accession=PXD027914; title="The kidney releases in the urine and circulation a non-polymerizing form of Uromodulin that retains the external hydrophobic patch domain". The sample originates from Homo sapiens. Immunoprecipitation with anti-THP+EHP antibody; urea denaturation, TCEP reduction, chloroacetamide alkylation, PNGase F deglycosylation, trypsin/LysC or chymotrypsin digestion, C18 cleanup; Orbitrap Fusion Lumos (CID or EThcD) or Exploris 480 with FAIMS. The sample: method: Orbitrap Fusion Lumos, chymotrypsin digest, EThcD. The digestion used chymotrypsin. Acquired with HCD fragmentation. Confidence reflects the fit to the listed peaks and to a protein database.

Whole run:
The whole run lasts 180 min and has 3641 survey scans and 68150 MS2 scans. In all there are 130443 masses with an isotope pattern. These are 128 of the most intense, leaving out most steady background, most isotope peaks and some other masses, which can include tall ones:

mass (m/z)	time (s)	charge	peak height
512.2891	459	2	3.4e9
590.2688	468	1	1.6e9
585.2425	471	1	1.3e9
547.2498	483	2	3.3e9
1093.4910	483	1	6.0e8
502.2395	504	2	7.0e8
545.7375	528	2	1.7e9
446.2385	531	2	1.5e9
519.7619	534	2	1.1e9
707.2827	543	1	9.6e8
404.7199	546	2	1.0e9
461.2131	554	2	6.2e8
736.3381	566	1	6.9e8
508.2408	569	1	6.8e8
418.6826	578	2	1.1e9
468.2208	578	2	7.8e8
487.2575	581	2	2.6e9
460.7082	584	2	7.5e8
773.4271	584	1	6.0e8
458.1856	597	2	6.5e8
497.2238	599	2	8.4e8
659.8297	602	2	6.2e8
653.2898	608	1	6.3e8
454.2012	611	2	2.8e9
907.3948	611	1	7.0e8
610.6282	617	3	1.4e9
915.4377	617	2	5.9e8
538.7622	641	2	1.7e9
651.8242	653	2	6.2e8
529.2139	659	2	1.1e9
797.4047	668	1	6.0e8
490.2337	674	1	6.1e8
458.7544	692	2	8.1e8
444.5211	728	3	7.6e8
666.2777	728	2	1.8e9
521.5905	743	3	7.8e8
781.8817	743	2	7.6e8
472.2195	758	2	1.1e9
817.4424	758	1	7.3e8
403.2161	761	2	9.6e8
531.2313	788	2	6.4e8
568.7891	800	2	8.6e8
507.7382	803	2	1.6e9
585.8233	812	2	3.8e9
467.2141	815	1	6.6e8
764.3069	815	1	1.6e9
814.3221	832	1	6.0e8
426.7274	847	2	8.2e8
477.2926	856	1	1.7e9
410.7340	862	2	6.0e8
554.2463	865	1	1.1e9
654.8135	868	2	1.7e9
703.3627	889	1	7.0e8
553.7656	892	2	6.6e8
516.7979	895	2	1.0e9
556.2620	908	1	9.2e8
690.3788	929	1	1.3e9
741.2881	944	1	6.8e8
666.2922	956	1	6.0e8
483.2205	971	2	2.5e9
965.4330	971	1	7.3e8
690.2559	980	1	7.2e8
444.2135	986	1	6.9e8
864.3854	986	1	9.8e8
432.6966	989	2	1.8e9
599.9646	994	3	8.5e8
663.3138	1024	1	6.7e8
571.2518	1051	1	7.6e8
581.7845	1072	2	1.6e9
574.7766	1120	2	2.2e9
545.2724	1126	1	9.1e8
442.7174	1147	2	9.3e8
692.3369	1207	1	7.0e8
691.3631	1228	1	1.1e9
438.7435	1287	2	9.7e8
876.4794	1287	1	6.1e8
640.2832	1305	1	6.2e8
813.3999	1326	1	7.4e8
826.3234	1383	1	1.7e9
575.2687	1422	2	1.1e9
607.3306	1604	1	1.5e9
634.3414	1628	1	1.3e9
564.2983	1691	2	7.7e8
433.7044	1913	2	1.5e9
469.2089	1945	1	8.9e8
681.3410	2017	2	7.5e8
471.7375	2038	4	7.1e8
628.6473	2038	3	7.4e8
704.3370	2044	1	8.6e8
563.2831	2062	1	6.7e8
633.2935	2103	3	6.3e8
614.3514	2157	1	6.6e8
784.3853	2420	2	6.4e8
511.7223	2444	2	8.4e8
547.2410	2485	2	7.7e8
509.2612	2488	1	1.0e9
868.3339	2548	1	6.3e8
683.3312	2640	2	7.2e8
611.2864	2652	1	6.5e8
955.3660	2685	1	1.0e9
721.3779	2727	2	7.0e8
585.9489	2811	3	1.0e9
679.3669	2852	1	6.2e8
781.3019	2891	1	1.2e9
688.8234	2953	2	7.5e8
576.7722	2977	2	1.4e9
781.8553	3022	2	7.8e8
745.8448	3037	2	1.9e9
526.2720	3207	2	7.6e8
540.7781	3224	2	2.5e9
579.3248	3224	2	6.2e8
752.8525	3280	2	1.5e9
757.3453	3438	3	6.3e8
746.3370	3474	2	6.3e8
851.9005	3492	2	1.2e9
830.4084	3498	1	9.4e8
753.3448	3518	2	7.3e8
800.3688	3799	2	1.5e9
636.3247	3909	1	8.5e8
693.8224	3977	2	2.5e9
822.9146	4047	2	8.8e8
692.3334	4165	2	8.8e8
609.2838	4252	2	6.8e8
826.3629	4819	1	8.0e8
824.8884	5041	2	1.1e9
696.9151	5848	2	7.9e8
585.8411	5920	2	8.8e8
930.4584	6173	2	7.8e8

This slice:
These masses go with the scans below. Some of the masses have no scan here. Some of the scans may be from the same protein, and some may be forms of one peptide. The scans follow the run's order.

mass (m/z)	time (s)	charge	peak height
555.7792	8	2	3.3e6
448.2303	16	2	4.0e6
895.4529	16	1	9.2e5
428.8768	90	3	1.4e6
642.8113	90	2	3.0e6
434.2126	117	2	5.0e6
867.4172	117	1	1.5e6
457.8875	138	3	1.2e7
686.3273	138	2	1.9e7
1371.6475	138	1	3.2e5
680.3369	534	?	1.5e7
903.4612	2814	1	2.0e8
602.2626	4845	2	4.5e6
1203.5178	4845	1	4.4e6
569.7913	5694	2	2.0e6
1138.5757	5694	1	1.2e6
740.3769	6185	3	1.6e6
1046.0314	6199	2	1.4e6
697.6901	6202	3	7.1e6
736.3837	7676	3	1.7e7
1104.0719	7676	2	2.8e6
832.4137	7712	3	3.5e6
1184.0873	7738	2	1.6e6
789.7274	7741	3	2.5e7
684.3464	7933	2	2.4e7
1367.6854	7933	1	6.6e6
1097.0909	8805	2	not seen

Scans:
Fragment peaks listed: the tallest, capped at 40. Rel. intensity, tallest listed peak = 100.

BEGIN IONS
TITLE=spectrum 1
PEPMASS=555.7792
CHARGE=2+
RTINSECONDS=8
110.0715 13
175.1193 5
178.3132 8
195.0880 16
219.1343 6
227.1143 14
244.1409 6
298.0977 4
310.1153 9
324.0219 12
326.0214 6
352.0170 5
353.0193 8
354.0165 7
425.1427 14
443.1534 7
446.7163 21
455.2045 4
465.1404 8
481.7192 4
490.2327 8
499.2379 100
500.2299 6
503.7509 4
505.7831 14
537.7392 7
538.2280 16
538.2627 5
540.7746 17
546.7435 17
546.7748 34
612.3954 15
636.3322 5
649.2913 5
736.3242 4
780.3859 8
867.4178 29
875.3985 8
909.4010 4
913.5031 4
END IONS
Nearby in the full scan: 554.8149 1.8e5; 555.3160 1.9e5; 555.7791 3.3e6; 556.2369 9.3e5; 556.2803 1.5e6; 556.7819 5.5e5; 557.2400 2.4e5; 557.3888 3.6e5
Peptide: SRSGSSSSRSL
Match confidence: high
Source protein: Olfactomedin-4 (OLFM4, Q6UX06)
Peak annotations: y2 at 219.1343, y6 at 636.3322, y8 at 780.3859, y9 at 867.4178, b2 at 244.1409, b7 at 649.2913, b8 at 736.3242, b9++ at 446.7163, b10++ at 490.2327, y10-NH3++ at 503.7509, b2-NH3 at 227.1143, b9-NH3 at 875.3985, b10-NH3++ at 481.7192, precursor-H2O++ at 546.7748

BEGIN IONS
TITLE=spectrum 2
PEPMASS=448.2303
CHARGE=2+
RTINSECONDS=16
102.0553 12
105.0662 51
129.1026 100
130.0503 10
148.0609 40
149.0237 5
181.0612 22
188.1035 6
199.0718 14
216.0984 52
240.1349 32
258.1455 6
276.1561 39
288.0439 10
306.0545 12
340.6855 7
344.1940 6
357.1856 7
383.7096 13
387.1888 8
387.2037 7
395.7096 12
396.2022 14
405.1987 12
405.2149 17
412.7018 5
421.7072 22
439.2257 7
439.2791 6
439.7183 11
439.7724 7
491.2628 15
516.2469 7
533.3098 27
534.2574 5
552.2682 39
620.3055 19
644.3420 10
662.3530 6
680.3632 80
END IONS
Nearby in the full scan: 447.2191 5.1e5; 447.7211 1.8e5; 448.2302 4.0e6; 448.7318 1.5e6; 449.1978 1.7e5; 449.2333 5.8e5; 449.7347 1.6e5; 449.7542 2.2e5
Peptide: SQKFEKE
Match confidence: high
Source protein: Olfactomedin-4 (OLFM4, Q6UX06)
Peak annotations: y1 at 148.0609, y2 at 276.1561, y3 at 405.1987, y4 at 552.2682, y5 at 680.3632, y5++ at 340.6855, b2 at 216.0984, b3 at 344.1940, b4 at 491.2628, b5 at 620.3055, y1-H2O at 130.0503, y2-H2O at 258.1455, y3-H2O at 387.1888, y4-H2O at 534.2574, y5-H2O at 662.3530, y6-H2O++ at 395.7096, y6-NH3++ at 396.2022, b2-NH3 at 199.0718, a2 at 188.1035, precursor-H2O++ at 439.2257, precursor-NH3++ at 439.7183, int KFE-H2O at 387.2037, int KFE at 405.2149, int KFEK at 533.3098, imm. E at 102.0553

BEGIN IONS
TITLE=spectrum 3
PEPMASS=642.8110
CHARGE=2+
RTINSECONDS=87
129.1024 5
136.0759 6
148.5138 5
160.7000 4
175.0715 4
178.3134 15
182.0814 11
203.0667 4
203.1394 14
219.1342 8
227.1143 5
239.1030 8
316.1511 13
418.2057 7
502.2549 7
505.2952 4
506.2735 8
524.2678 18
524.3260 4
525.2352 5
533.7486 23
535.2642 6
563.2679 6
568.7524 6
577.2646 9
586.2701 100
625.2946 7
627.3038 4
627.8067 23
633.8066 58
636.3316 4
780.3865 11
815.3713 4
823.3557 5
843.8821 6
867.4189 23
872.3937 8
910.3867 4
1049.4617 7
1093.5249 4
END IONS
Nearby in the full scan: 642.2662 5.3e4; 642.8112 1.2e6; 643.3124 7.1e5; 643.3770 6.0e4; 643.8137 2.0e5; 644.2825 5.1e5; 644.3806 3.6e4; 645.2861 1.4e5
Compared with scan 1, the neutral mass is about 174.06 Da heavier. The peaks in common include scan 1's y2, y6, y8 and y9. Shifted by that mass, divided by the ion's charge: scan 1's b2 to 418.2057 (b4 here), b7 to 823.3557 (b9 here), b8 to 910.3867 (b10 here), b9++ to 533.7486 (b11++ here), b10++ to 577.2646 (b12++ here).
Peptide: SSSRSGSSSSRSL
Match confidence: high
Source protein: Olfactomedin-4 (OLFM4, Q6UX06)
Peak annotations: y2 at 219.1342, y6 at 636.3316, y8 at 780.3865, y9 at 867.4189, b2 at 175.0715, b4 at 418.2057, b9 at 823.3557, b10 at 910.3867, b11++ at 533.7486, b12++ at 577.2646, y11-NH3 at 1093.5249, b11-NH3 at 1049.4617, b11-NH3++ at 525.2352, b12-NH3++ at 568.7524, precursor-H2O++ at 633.8066

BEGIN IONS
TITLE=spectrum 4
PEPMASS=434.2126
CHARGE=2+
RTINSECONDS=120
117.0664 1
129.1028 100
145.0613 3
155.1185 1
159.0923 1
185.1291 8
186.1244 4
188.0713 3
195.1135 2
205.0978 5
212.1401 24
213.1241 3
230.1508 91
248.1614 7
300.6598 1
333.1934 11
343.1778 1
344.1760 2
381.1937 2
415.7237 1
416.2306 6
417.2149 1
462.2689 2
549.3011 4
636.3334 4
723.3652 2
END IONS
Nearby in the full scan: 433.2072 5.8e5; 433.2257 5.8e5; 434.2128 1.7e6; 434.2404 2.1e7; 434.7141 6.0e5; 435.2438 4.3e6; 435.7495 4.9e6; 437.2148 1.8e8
Peptide: SGSSSSRSL
Match confidence: fairly high
Source protein: Olfactomedin-4 (OLFM4, Q6UX06)
Peak annotations: y4 at 462.2689, y5 at 549.3011, y6 at 636.3334, y7 at 723.3652, b2 at 145.0613, a2 at 117.0664

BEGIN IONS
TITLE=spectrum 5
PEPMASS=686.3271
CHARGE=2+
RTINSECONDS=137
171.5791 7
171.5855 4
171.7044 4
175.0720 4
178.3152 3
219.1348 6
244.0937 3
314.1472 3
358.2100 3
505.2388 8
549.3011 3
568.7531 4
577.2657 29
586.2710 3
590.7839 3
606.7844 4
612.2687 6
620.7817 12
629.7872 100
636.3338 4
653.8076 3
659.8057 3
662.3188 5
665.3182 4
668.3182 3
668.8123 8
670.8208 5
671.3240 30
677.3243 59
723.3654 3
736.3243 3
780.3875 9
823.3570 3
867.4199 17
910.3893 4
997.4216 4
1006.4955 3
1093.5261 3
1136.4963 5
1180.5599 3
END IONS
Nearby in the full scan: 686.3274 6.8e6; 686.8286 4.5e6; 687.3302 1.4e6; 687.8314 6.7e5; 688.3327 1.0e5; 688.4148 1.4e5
Relative to scan 3, this peptide measures about 87.03 Da heavier. The peaks in common include that scan's b2, y2, y6, y8 and y9. Shifted by that mass, divided by the ion's charge: scan 3's b4 to 505.2388 (b5 here), b9 to 910.3893 (b10 here), b10 to 997.4216 (b11 here), b11++ to 577.2657 (b12++ here), b12++ to 620.7817 (b13++ here).
Peptide: SSSSRSGSSSSRSL
Match confidence: high
Source protein: Olfactomedin-4 (OLFM4, Q6UX06)
Peak annotations: y2 at 219.1348, y5 at 549.3011, y6 at 636.3338, y7 at 723.3654, y8 at 780.3875, y9 at 867.4199, b2 at 175.0720, b5 at 505.2388, b8 at 736.3243, b9 at 823.3570, b10 at 910.3893, b11 at 997.4216, b12++ at 577.2657, b13++ at 620.7817, y3-NH3 at 358.2100, y10-NH3 at 1006.4955, y11-NH3 at 1093.5261, y12-NH3 at 1180.5599, y12-NH3++ at 590.7839, b3-H2O at 244.0937, b12-NH3 at 1136.4963, b12-NH3++ at 568.7531, b13-NH3++ at 612.2687, precursor-H2O++ at 677.3243

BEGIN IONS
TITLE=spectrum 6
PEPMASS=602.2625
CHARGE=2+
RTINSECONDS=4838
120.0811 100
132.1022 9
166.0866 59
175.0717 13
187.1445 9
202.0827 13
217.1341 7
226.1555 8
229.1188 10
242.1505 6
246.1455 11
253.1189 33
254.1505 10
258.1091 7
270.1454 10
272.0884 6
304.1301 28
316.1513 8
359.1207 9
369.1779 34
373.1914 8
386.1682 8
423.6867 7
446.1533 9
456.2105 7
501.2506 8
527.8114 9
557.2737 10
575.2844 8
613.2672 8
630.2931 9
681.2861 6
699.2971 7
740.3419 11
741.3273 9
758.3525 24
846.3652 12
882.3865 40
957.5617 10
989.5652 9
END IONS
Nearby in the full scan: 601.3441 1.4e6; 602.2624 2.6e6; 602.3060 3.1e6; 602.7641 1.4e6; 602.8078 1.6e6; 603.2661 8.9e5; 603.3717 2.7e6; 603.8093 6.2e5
Peptide: SSFPGVDSSSSF
Match confidence: fairly high
Source protein: Olfactomedin-4 (OLFM4, Q6UX06)
Peak annotations: y1 at 166.0866, y2 at 253.1189, y9 at 882.3865, b2 at 175.0717, b6 at 575.2844, b3-H2O at 304.1301, b6-H2O at 557.2737, b9-H2O at 846.3652, int PGV at 254.1505, int PGVD at 369.1779, int PGVDS at 456.2105, imm. F at 120.0811

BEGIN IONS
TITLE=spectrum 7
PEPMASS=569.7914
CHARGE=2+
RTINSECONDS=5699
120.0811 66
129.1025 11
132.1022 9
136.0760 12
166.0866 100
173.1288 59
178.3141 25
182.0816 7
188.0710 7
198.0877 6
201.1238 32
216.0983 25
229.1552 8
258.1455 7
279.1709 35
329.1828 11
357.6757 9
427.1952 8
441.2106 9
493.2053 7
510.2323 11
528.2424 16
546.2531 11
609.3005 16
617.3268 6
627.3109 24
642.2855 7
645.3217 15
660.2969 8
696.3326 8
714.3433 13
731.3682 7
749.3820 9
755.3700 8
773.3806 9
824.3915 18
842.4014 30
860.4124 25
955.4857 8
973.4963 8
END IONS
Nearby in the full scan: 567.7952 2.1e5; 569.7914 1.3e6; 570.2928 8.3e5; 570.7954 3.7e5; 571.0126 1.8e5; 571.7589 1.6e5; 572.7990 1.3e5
Peptide: SLGSGGSVSQLF
Match confidence: high
Source protein: Olfactomedin-4 (OLFM4, Q6UX06)
Peak annotations: y1 at 166.0866, y2 at 279.1709, b2 at 201.1238, b3 at 258.1455, b7 at 546.2531, b8 at 645.3217, b10 at 860.4124, b11 at 973.4963, b6-H2O at 441.2106, b7-H2O at 528.2424, b8-H2O at 627.3109, b9-H2O at 714.3433, b10-H2O at 842.4014, b11-H2O at 955.4857, a2 at 173.1288, a8 at 617.3268, int SQ-H2O at 198.0877, int SQ at 216.0983, int SQL at 329.1828, imm. F at 120.0811

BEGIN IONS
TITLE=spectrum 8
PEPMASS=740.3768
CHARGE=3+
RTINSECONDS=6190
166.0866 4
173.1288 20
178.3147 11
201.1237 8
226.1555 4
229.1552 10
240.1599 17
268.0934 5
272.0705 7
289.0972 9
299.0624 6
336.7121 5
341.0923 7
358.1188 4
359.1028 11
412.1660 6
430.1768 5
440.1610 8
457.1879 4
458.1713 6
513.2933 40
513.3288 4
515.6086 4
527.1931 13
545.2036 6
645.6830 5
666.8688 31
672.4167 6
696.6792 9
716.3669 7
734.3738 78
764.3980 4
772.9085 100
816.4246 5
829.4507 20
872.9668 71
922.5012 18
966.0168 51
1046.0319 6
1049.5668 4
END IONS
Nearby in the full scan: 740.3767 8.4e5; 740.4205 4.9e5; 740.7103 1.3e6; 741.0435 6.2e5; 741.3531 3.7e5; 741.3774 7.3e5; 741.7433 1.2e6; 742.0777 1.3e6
Peptide: QC[Carbamidomethyl]SVSLPDTTFPVDRVERL
Match confidence: fairly high
Source protein: Olfactomedin-4 (OLFM4, Q6UX06)
Peak annotations: y5 at 672.4167, y5++ at 336.7121, y11++ at 666.8688, y13++ at 772.9085, y14++ at 829.4507, y15++ at 872.9668, y16++ at 922.5012, y17++ at 966.0168, y18++ at 1046.0319, b2 at 289.0972, y13-NH3++ at 764.3980, b2-NH3 at 272.0705, b3-H2O at 358.1188, b3-NH3 at 359.1028, b4-H2O at 457.1879, b4-NH3 at 458.1713, b5-NH3 at 545.2036, precursor-H2O+++ at 734.3738, int SL-CO at 173.1288, int SL at 201.1237

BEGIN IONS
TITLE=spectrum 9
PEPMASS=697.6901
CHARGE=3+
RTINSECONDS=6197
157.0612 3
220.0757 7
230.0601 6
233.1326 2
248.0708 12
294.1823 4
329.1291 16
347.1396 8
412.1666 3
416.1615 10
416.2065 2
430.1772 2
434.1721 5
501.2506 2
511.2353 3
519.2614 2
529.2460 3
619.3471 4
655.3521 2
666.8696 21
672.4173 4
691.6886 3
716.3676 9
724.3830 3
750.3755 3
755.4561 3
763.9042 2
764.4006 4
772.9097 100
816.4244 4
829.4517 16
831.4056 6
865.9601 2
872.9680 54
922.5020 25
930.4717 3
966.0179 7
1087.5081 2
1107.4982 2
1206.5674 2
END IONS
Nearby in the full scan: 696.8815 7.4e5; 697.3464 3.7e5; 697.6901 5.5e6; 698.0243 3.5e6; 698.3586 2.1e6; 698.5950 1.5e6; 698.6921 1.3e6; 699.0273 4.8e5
Relative to scan 8, the neutral mass is about 128.06 Da lighter. Recurring here: scan 8's y5, y11++, y13++, y14++, y15++, y16++ and y17++.
Peptide: C[Carbamidomethyl]SVSLPDTTFPVDRVERL
Match confidence: fairly high
Source protein: Olfactomedin-4 (OLFM4, Q6UX06)
Peak annotations: y5 at 672.4173, y11++ at 666.8696, y12++ at 724.3830, y13++ at 772.9097, y14++ at 829.4517, y15++ at 872.9680, y16++ at 922.5020, y17++ at 966.0179, b2 at 248.0708, b3 at 347.1396, b4 at 434.1721, y13-H2O++ at 763.9042, y13-NH3++ at 764.4006, b2-H2O at 230.0601, b3-H2O at 329.1291, b4-H2O at 416.1615, b5-H2O at 529.2460, a2 at 220.0757, precursor-H2O+++ at 691.6886

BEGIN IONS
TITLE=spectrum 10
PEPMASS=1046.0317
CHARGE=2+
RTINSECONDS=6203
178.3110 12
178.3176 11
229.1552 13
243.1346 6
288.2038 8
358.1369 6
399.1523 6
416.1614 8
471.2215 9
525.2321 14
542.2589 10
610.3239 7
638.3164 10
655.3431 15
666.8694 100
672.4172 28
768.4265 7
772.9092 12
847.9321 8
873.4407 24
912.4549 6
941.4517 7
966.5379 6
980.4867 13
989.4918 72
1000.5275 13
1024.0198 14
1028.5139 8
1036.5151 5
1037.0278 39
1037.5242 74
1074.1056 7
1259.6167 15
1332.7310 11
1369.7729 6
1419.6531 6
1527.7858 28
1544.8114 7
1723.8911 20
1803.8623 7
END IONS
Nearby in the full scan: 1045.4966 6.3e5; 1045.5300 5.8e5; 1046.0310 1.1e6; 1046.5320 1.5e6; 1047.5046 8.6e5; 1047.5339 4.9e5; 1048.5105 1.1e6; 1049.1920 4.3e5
Same neutral mass as scan 9, at another charge and at about the same time. Shared peaks include that scan's y5, y11++ and y13++.
Peptide: C[Carbamidomethyl]SVSLPDTTFPVDRVERL
Match confidence: fairly high
Source protein: Olfactomedin-4 (OLFM4, Q6UX06)
Peak annotations: y2 at 288.2038, y5 at 672.4172, y11 at 1332.7310, y11++ at 666.8694, y13 at 1544.8114, y13++ at 772.9092, b13 at 1419.6531, b16 at 1803.8623, b17++ at 980.4867, y8-NH3 at 966.5379, y13-NH3 at 1527.7858, b4-H2O at 416.1614, precursor-H2O++ at 1037.0278, precursor-NH3++ at 1037.5242

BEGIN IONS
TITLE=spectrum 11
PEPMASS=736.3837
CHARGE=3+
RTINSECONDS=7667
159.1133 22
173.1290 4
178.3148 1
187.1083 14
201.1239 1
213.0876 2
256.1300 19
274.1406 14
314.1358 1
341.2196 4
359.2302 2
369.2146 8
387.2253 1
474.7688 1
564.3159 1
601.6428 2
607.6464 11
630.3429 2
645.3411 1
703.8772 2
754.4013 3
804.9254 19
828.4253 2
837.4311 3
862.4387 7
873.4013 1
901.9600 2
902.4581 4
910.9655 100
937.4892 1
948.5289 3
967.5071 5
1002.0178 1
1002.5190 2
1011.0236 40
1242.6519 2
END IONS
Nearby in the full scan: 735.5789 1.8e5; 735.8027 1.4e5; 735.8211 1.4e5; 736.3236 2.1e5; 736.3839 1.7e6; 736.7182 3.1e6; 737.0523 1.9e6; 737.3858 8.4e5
Peptide: SVSLPDTTFPVDRVERLEF
Match confidence: high
Source protein: Olfactomedin-4 (OLFM4, Q6UX06)
Peak annotations: y4 at 564.3159, y7 at 948.5289, y7++ at 474.7688, y10++ at 630.3429, y11++ at 703.8772, y12++ at 754.4013, y13++ at 804.9254, y14++ at 862.4387, y15++ at 910.9655, y16++ at 967.5071, y16+++ at 645.3411, y17++ at 1011.0236, b2 at 187.1083, b3 at 274.1406, b4 at 387.2253, y10-NH3 at 1242.6519, y15-H2O++ at 901.9600, y15-NH3++ at 902.4581, y17-H2O++ at 1002.0178, y17-NH3++ at 1002.5190, b3-H2O at 256.1300, b4-H2O at 369.2146, a2 at 159.1133, a4 at 359.2302, int SL-CO at 173.1290, int SL at 201.1239, int PD at 213.0876, int PDT at 314.1358

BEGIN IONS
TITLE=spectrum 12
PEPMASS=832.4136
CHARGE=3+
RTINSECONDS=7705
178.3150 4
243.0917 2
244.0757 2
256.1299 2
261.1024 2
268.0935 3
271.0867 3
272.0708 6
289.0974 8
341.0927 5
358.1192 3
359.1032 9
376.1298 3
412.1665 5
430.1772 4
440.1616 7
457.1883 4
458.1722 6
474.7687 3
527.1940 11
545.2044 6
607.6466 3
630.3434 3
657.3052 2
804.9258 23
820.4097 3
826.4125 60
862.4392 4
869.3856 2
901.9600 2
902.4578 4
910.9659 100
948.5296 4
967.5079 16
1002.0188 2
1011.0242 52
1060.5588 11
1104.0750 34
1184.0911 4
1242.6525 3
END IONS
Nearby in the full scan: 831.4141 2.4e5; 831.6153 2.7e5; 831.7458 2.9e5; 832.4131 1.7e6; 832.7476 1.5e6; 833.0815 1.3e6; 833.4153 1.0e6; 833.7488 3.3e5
Relative to scan 8, the neutral mass is about 276.11 Da heavier. Shared peaks include scan 8's b2. Moved by the same mass, divided by the ion's charge: scan 8's y5 to 948.5296 (y7 here), y5++ to 474.7687 (y7++ here), y11++ to 804.9258 (y13++ here), y13++ to 910.9659 (y15++ here), y14++ to 967.5079 (y16++ here).
Peptide: QC[Carbamidomethyl]SVSLPDTTFPVDRVERLEF
Match confidence: high
Source protein: Olfactomedin-4 (OLFM4, Q6UX06)
Peak annotations: y7 at 948.5296, y7++ at 474.7687, y10++ at 630.3434, y13++ at 804.9258, y14++ at 862.4392, y15++ at 910.9659, y16++ at 967.5079, y17++ at 1011.0242, y18++ at 1060.5588, y19++ at 1104.0750, y20++ at 1184.0911, b2 at 289.0974, b3 at 376.1298, y10-NH3 at 1242.6525, y15-H2O++ at 901.9600, y15-NH3++ at 902.4578, y17-H2O++ at 1002.0188, b2-H2O at 271.0867, b2-NH3 at 272.0708, b3-H2O at 358.1192, b3-NH3 at 359.1032, b4-H2O at 457.1883, b4-NH3 at 458.1722, b5-NH3 at 545.2044, b6-H2O at 657.3052, b8-H2O at 869.3856, a2 at 261.1024, precursor-H2O+++ at 826.4125

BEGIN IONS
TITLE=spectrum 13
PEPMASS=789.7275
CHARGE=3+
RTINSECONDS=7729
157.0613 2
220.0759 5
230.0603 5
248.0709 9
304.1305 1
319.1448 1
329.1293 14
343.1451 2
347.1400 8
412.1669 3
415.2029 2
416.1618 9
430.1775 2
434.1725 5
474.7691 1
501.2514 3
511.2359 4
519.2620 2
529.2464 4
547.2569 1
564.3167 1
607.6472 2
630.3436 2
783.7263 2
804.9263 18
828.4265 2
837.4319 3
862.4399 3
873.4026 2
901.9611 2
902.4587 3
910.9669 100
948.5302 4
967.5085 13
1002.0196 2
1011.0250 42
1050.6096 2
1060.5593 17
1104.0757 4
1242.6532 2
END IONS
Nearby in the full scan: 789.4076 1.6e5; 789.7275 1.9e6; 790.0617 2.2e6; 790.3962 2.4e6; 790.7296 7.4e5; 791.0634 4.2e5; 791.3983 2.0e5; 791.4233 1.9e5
Against scan 12, this peptide measures about 128.06 Da lighter. Shared peaks include that scan's y10++, y13++, y14++, y15++, y16++, y17++, y18++ and y19++. Moved by the same mass: scan 12's b3 to 248.0709 (b2 here).
Peptide: C[Carbamidomethyl]SVSLPDTTFPVDRVERLEF
Match confidence: high
Source protein: Olfactomedin-4 (OLFM4, Q6UX06)
Peak annotations: y4 at 564.3167, y7 at 948.5302, y7++ at 474.7691, y10++ at 630.3436, y13++ at 804.9263, y14++ at 862.4399, y15++ at 910.9669, y16++ at 967.5085, y17++ at 1011.0250, y18++ at 1060.5593, y19++ at 1104.0757, b2 at 248.0709, b3 at 347.1400, b4 at 434.1725, b5 at 547.2569, y10-NH3 at 1242.6532, y15-H2O++ at 901.9611, y15-NH3++ at 902.4587, y17-H2O++ at 1002.0196, b2-H2O at 230.0603, b3-H2O at 329.1293, b4-H2O at 416.1618, b5-H2O at 529.2464, a2 at 220.0759, a3 at 319.1448, a5 at 519.2620, precursor-H2O+++ at 783.7263

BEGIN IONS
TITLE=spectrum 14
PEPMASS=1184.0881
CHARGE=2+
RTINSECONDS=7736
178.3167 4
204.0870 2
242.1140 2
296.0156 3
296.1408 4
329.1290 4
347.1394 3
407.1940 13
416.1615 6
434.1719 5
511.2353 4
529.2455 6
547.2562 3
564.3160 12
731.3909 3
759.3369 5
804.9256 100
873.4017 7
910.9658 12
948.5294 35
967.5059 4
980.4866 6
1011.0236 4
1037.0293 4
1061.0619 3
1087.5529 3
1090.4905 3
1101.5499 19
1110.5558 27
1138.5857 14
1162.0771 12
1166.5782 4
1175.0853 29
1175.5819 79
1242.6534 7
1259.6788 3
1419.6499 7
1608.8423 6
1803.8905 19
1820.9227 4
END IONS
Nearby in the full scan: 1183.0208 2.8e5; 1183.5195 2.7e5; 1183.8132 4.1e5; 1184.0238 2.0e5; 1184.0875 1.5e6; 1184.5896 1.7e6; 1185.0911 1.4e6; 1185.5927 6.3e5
The same neutral mass as scan 13, in a different charge state and at about the same time. The peaks in common include scan 13's b4, b5, y4, y7, y13++, y15++, y16++ and y17++.
Peptide: C[Carbamidomethyl]SVSLPDTTFPVDRVERLEF
Match confidence: high
Source protein: Olfactomedin-4 (OLFM4, Q6UX06)
Peak annotations: y4 at 564.3160, y7 at 948.5294, y10 at 1259.6788, y13 at 1608.8423, y13++ at 804.9256, y15 at 1820.9227, y15++ at 910.9658, y16++ at 967.5059, y17++ at 1011.0236, b3 at 347.1394, b4 at 434.1719, b5 at 547.2562, b7 at 759.3369, b13 at 1419.6499, b17++ at 980.4866, b18++ at 1037.0293, b19++ at 1101.5499, y10-NH3 at 1242.6534, b3-H2O at 329.1290, b4-H2O at 416.1615, b5-H2O at 529.2455, b10-H2O at 1090.4905, precursor-H2O++ at 1175.0853, precursor-NH3++ at 1175.5819

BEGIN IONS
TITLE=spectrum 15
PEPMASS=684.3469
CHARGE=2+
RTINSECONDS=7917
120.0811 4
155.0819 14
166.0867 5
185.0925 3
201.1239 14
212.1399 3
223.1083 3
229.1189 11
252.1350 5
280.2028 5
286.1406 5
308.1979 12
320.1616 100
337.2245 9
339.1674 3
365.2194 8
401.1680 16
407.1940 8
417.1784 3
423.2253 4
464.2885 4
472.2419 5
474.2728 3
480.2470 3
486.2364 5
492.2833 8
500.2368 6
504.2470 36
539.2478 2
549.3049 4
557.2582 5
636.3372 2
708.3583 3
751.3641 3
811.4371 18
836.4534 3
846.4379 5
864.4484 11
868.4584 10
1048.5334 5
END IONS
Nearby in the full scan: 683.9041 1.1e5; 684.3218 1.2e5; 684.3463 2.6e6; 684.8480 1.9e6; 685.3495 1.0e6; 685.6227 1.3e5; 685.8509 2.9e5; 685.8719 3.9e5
Peptide: DLGDVGPPIPSPGF
Match confidence: high
Source protein: Olfactomedin-4 (OLFM4, Q6UX06)
Peak annotations: y1 at 166.0867, y2 at 223.1083, y3 at 320.1616, y4 at 407.1940, y5 at 504.2470, y8 at 811.4371, y9 at 868.4584, b2 at 229.1189, b3 at 286.1406, b4 at 401.1680, b5 at 500.2368, b6 at 557.2582, b8 at 751.3641, b9 at 864.4484, b11 at 1048.5334, y5-H2O at 486.2364, b6-H2O at 539.2478, b9-H2O at 846.4379, a2 at 201.1239, a5 at 472.2419, a9 at 836.4534, int GP at 155.0819, int PS at 185.0925, int GPP at 252.1350, int PPI at 308.1979, int PSPG at 339.1674, int GPPI at 365.2194, int PPIPS at 492.2833, int PIPSPG at 549.3049, imm. F at 120.0811

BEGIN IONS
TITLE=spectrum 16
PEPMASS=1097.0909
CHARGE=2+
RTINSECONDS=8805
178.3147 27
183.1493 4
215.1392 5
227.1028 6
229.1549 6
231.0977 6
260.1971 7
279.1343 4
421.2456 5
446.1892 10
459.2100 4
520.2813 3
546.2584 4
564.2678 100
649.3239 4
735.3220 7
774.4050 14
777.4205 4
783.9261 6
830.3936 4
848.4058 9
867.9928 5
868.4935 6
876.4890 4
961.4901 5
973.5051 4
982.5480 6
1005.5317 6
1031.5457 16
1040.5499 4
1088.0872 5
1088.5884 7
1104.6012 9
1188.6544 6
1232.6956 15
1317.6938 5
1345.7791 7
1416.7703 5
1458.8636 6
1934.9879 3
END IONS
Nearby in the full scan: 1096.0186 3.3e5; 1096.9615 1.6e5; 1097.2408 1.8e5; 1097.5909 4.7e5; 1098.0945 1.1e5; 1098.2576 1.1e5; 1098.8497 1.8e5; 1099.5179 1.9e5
Peptide: TELDFELIKVEVKEMEKL
Match confidence: high
Source protein: Olfactomedin-4 (OLFM4, Q6UX06)
Peak annotations: y2 at 260.1971, y4 at 520.2813, y5 at 649.3239, y6 at 777.4205, y7 at 876.4890, y8 at 1005.5317, y9 at 1104.6012, y10 at 1232.6956, y11 at 1345.7791, y12 at 1458.8636, y14++ at 867.9928, b2 at 231.0977, b4 at 459.2100, b6 at 735.3220, b7 at 848.4058, b8 at 961.4901, b10 at 1188.6544, b11 at 1317.6938, b12 at 1416.7703, b17++ at 1031.5457, b7-H2O at 830.3936, precursor-H2O++ at 1088.0872, precursor-NH3++ at 1088.5884, y14++ isotope at 868.4935

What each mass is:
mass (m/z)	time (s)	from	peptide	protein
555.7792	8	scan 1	SRSGSSSSRSL	OLFM4
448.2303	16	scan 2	SQKFEKE	OLFM4
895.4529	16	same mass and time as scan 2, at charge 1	SQKFEKE	OLFM4
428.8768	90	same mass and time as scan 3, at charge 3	SSSRSGSSSSRSL	OLFM4
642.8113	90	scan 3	SSSRSGSSSSRSL	OLFM4
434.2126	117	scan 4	SGSSSSRSL	OLFM4
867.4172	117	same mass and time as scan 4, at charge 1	SGSSSSRSL	OLFM4
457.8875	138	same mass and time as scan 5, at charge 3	SSSSRSGSSSSRSL	OLFM4
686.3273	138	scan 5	SSSSRSGSSSSRSL	OLFM4
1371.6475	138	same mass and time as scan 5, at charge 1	SSSSRSGSSSSRSL	OLFM4
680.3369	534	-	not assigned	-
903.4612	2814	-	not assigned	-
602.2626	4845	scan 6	SSFPGVDSSSSF	OLFM4
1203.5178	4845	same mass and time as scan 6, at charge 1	SSFPGVDSSSSF	OLFM4
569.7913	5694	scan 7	SLGSGGSVSQLF	OLFM4
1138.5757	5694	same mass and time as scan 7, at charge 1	SLGSGGSVSQLF	OLFM4
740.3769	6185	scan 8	QC[Carbamidomethyl]SVSLPDTTFPVDRVERL	OLFM4
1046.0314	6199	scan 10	C[Carbamidomethyl]SVSLPDTTFPVDRVERL	OLFM4
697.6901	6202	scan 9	C[Carbamidomethyl]SVSLPDTTFPVDRVERL	OLFM4
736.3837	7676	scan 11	SVSLPDTTFPVDRVERLEF	OLFM4
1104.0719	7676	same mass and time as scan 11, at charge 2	SVSLPDTTFPVDRVERLEF	OLFM4
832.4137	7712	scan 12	QC[Carbamidomethyl]SVSLPDTTFPVDRVERLEF	OLFM4
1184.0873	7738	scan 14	C[Carbamidomethyl]SVSLPDTTFPVDRVERLEF	OLFM4
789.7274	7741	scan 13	C[Carbamidomethyl]SVSLPDTTFPVDRVERLEF	OLFM4
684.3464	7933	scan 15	DLGDVGPPIPSPGF	OLFM4
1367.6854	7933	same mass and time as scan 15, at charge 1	DLGDVGPPIPSPGF	OLFM4
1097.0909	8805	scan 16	TELDFELIKVEVKEMEKL	OLFM4

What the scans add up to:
- Scans 1, 2, 3, 4, 5, 6, 7, 8, 9, 10, 11, 12, 13, 14, 15 and 16: 14 peptides of Olfactomedin-4 (OLFM4, Q6UX06). These scans cover residues 21-70, 84-104, 110-116 and 152-169 of its 510 residues.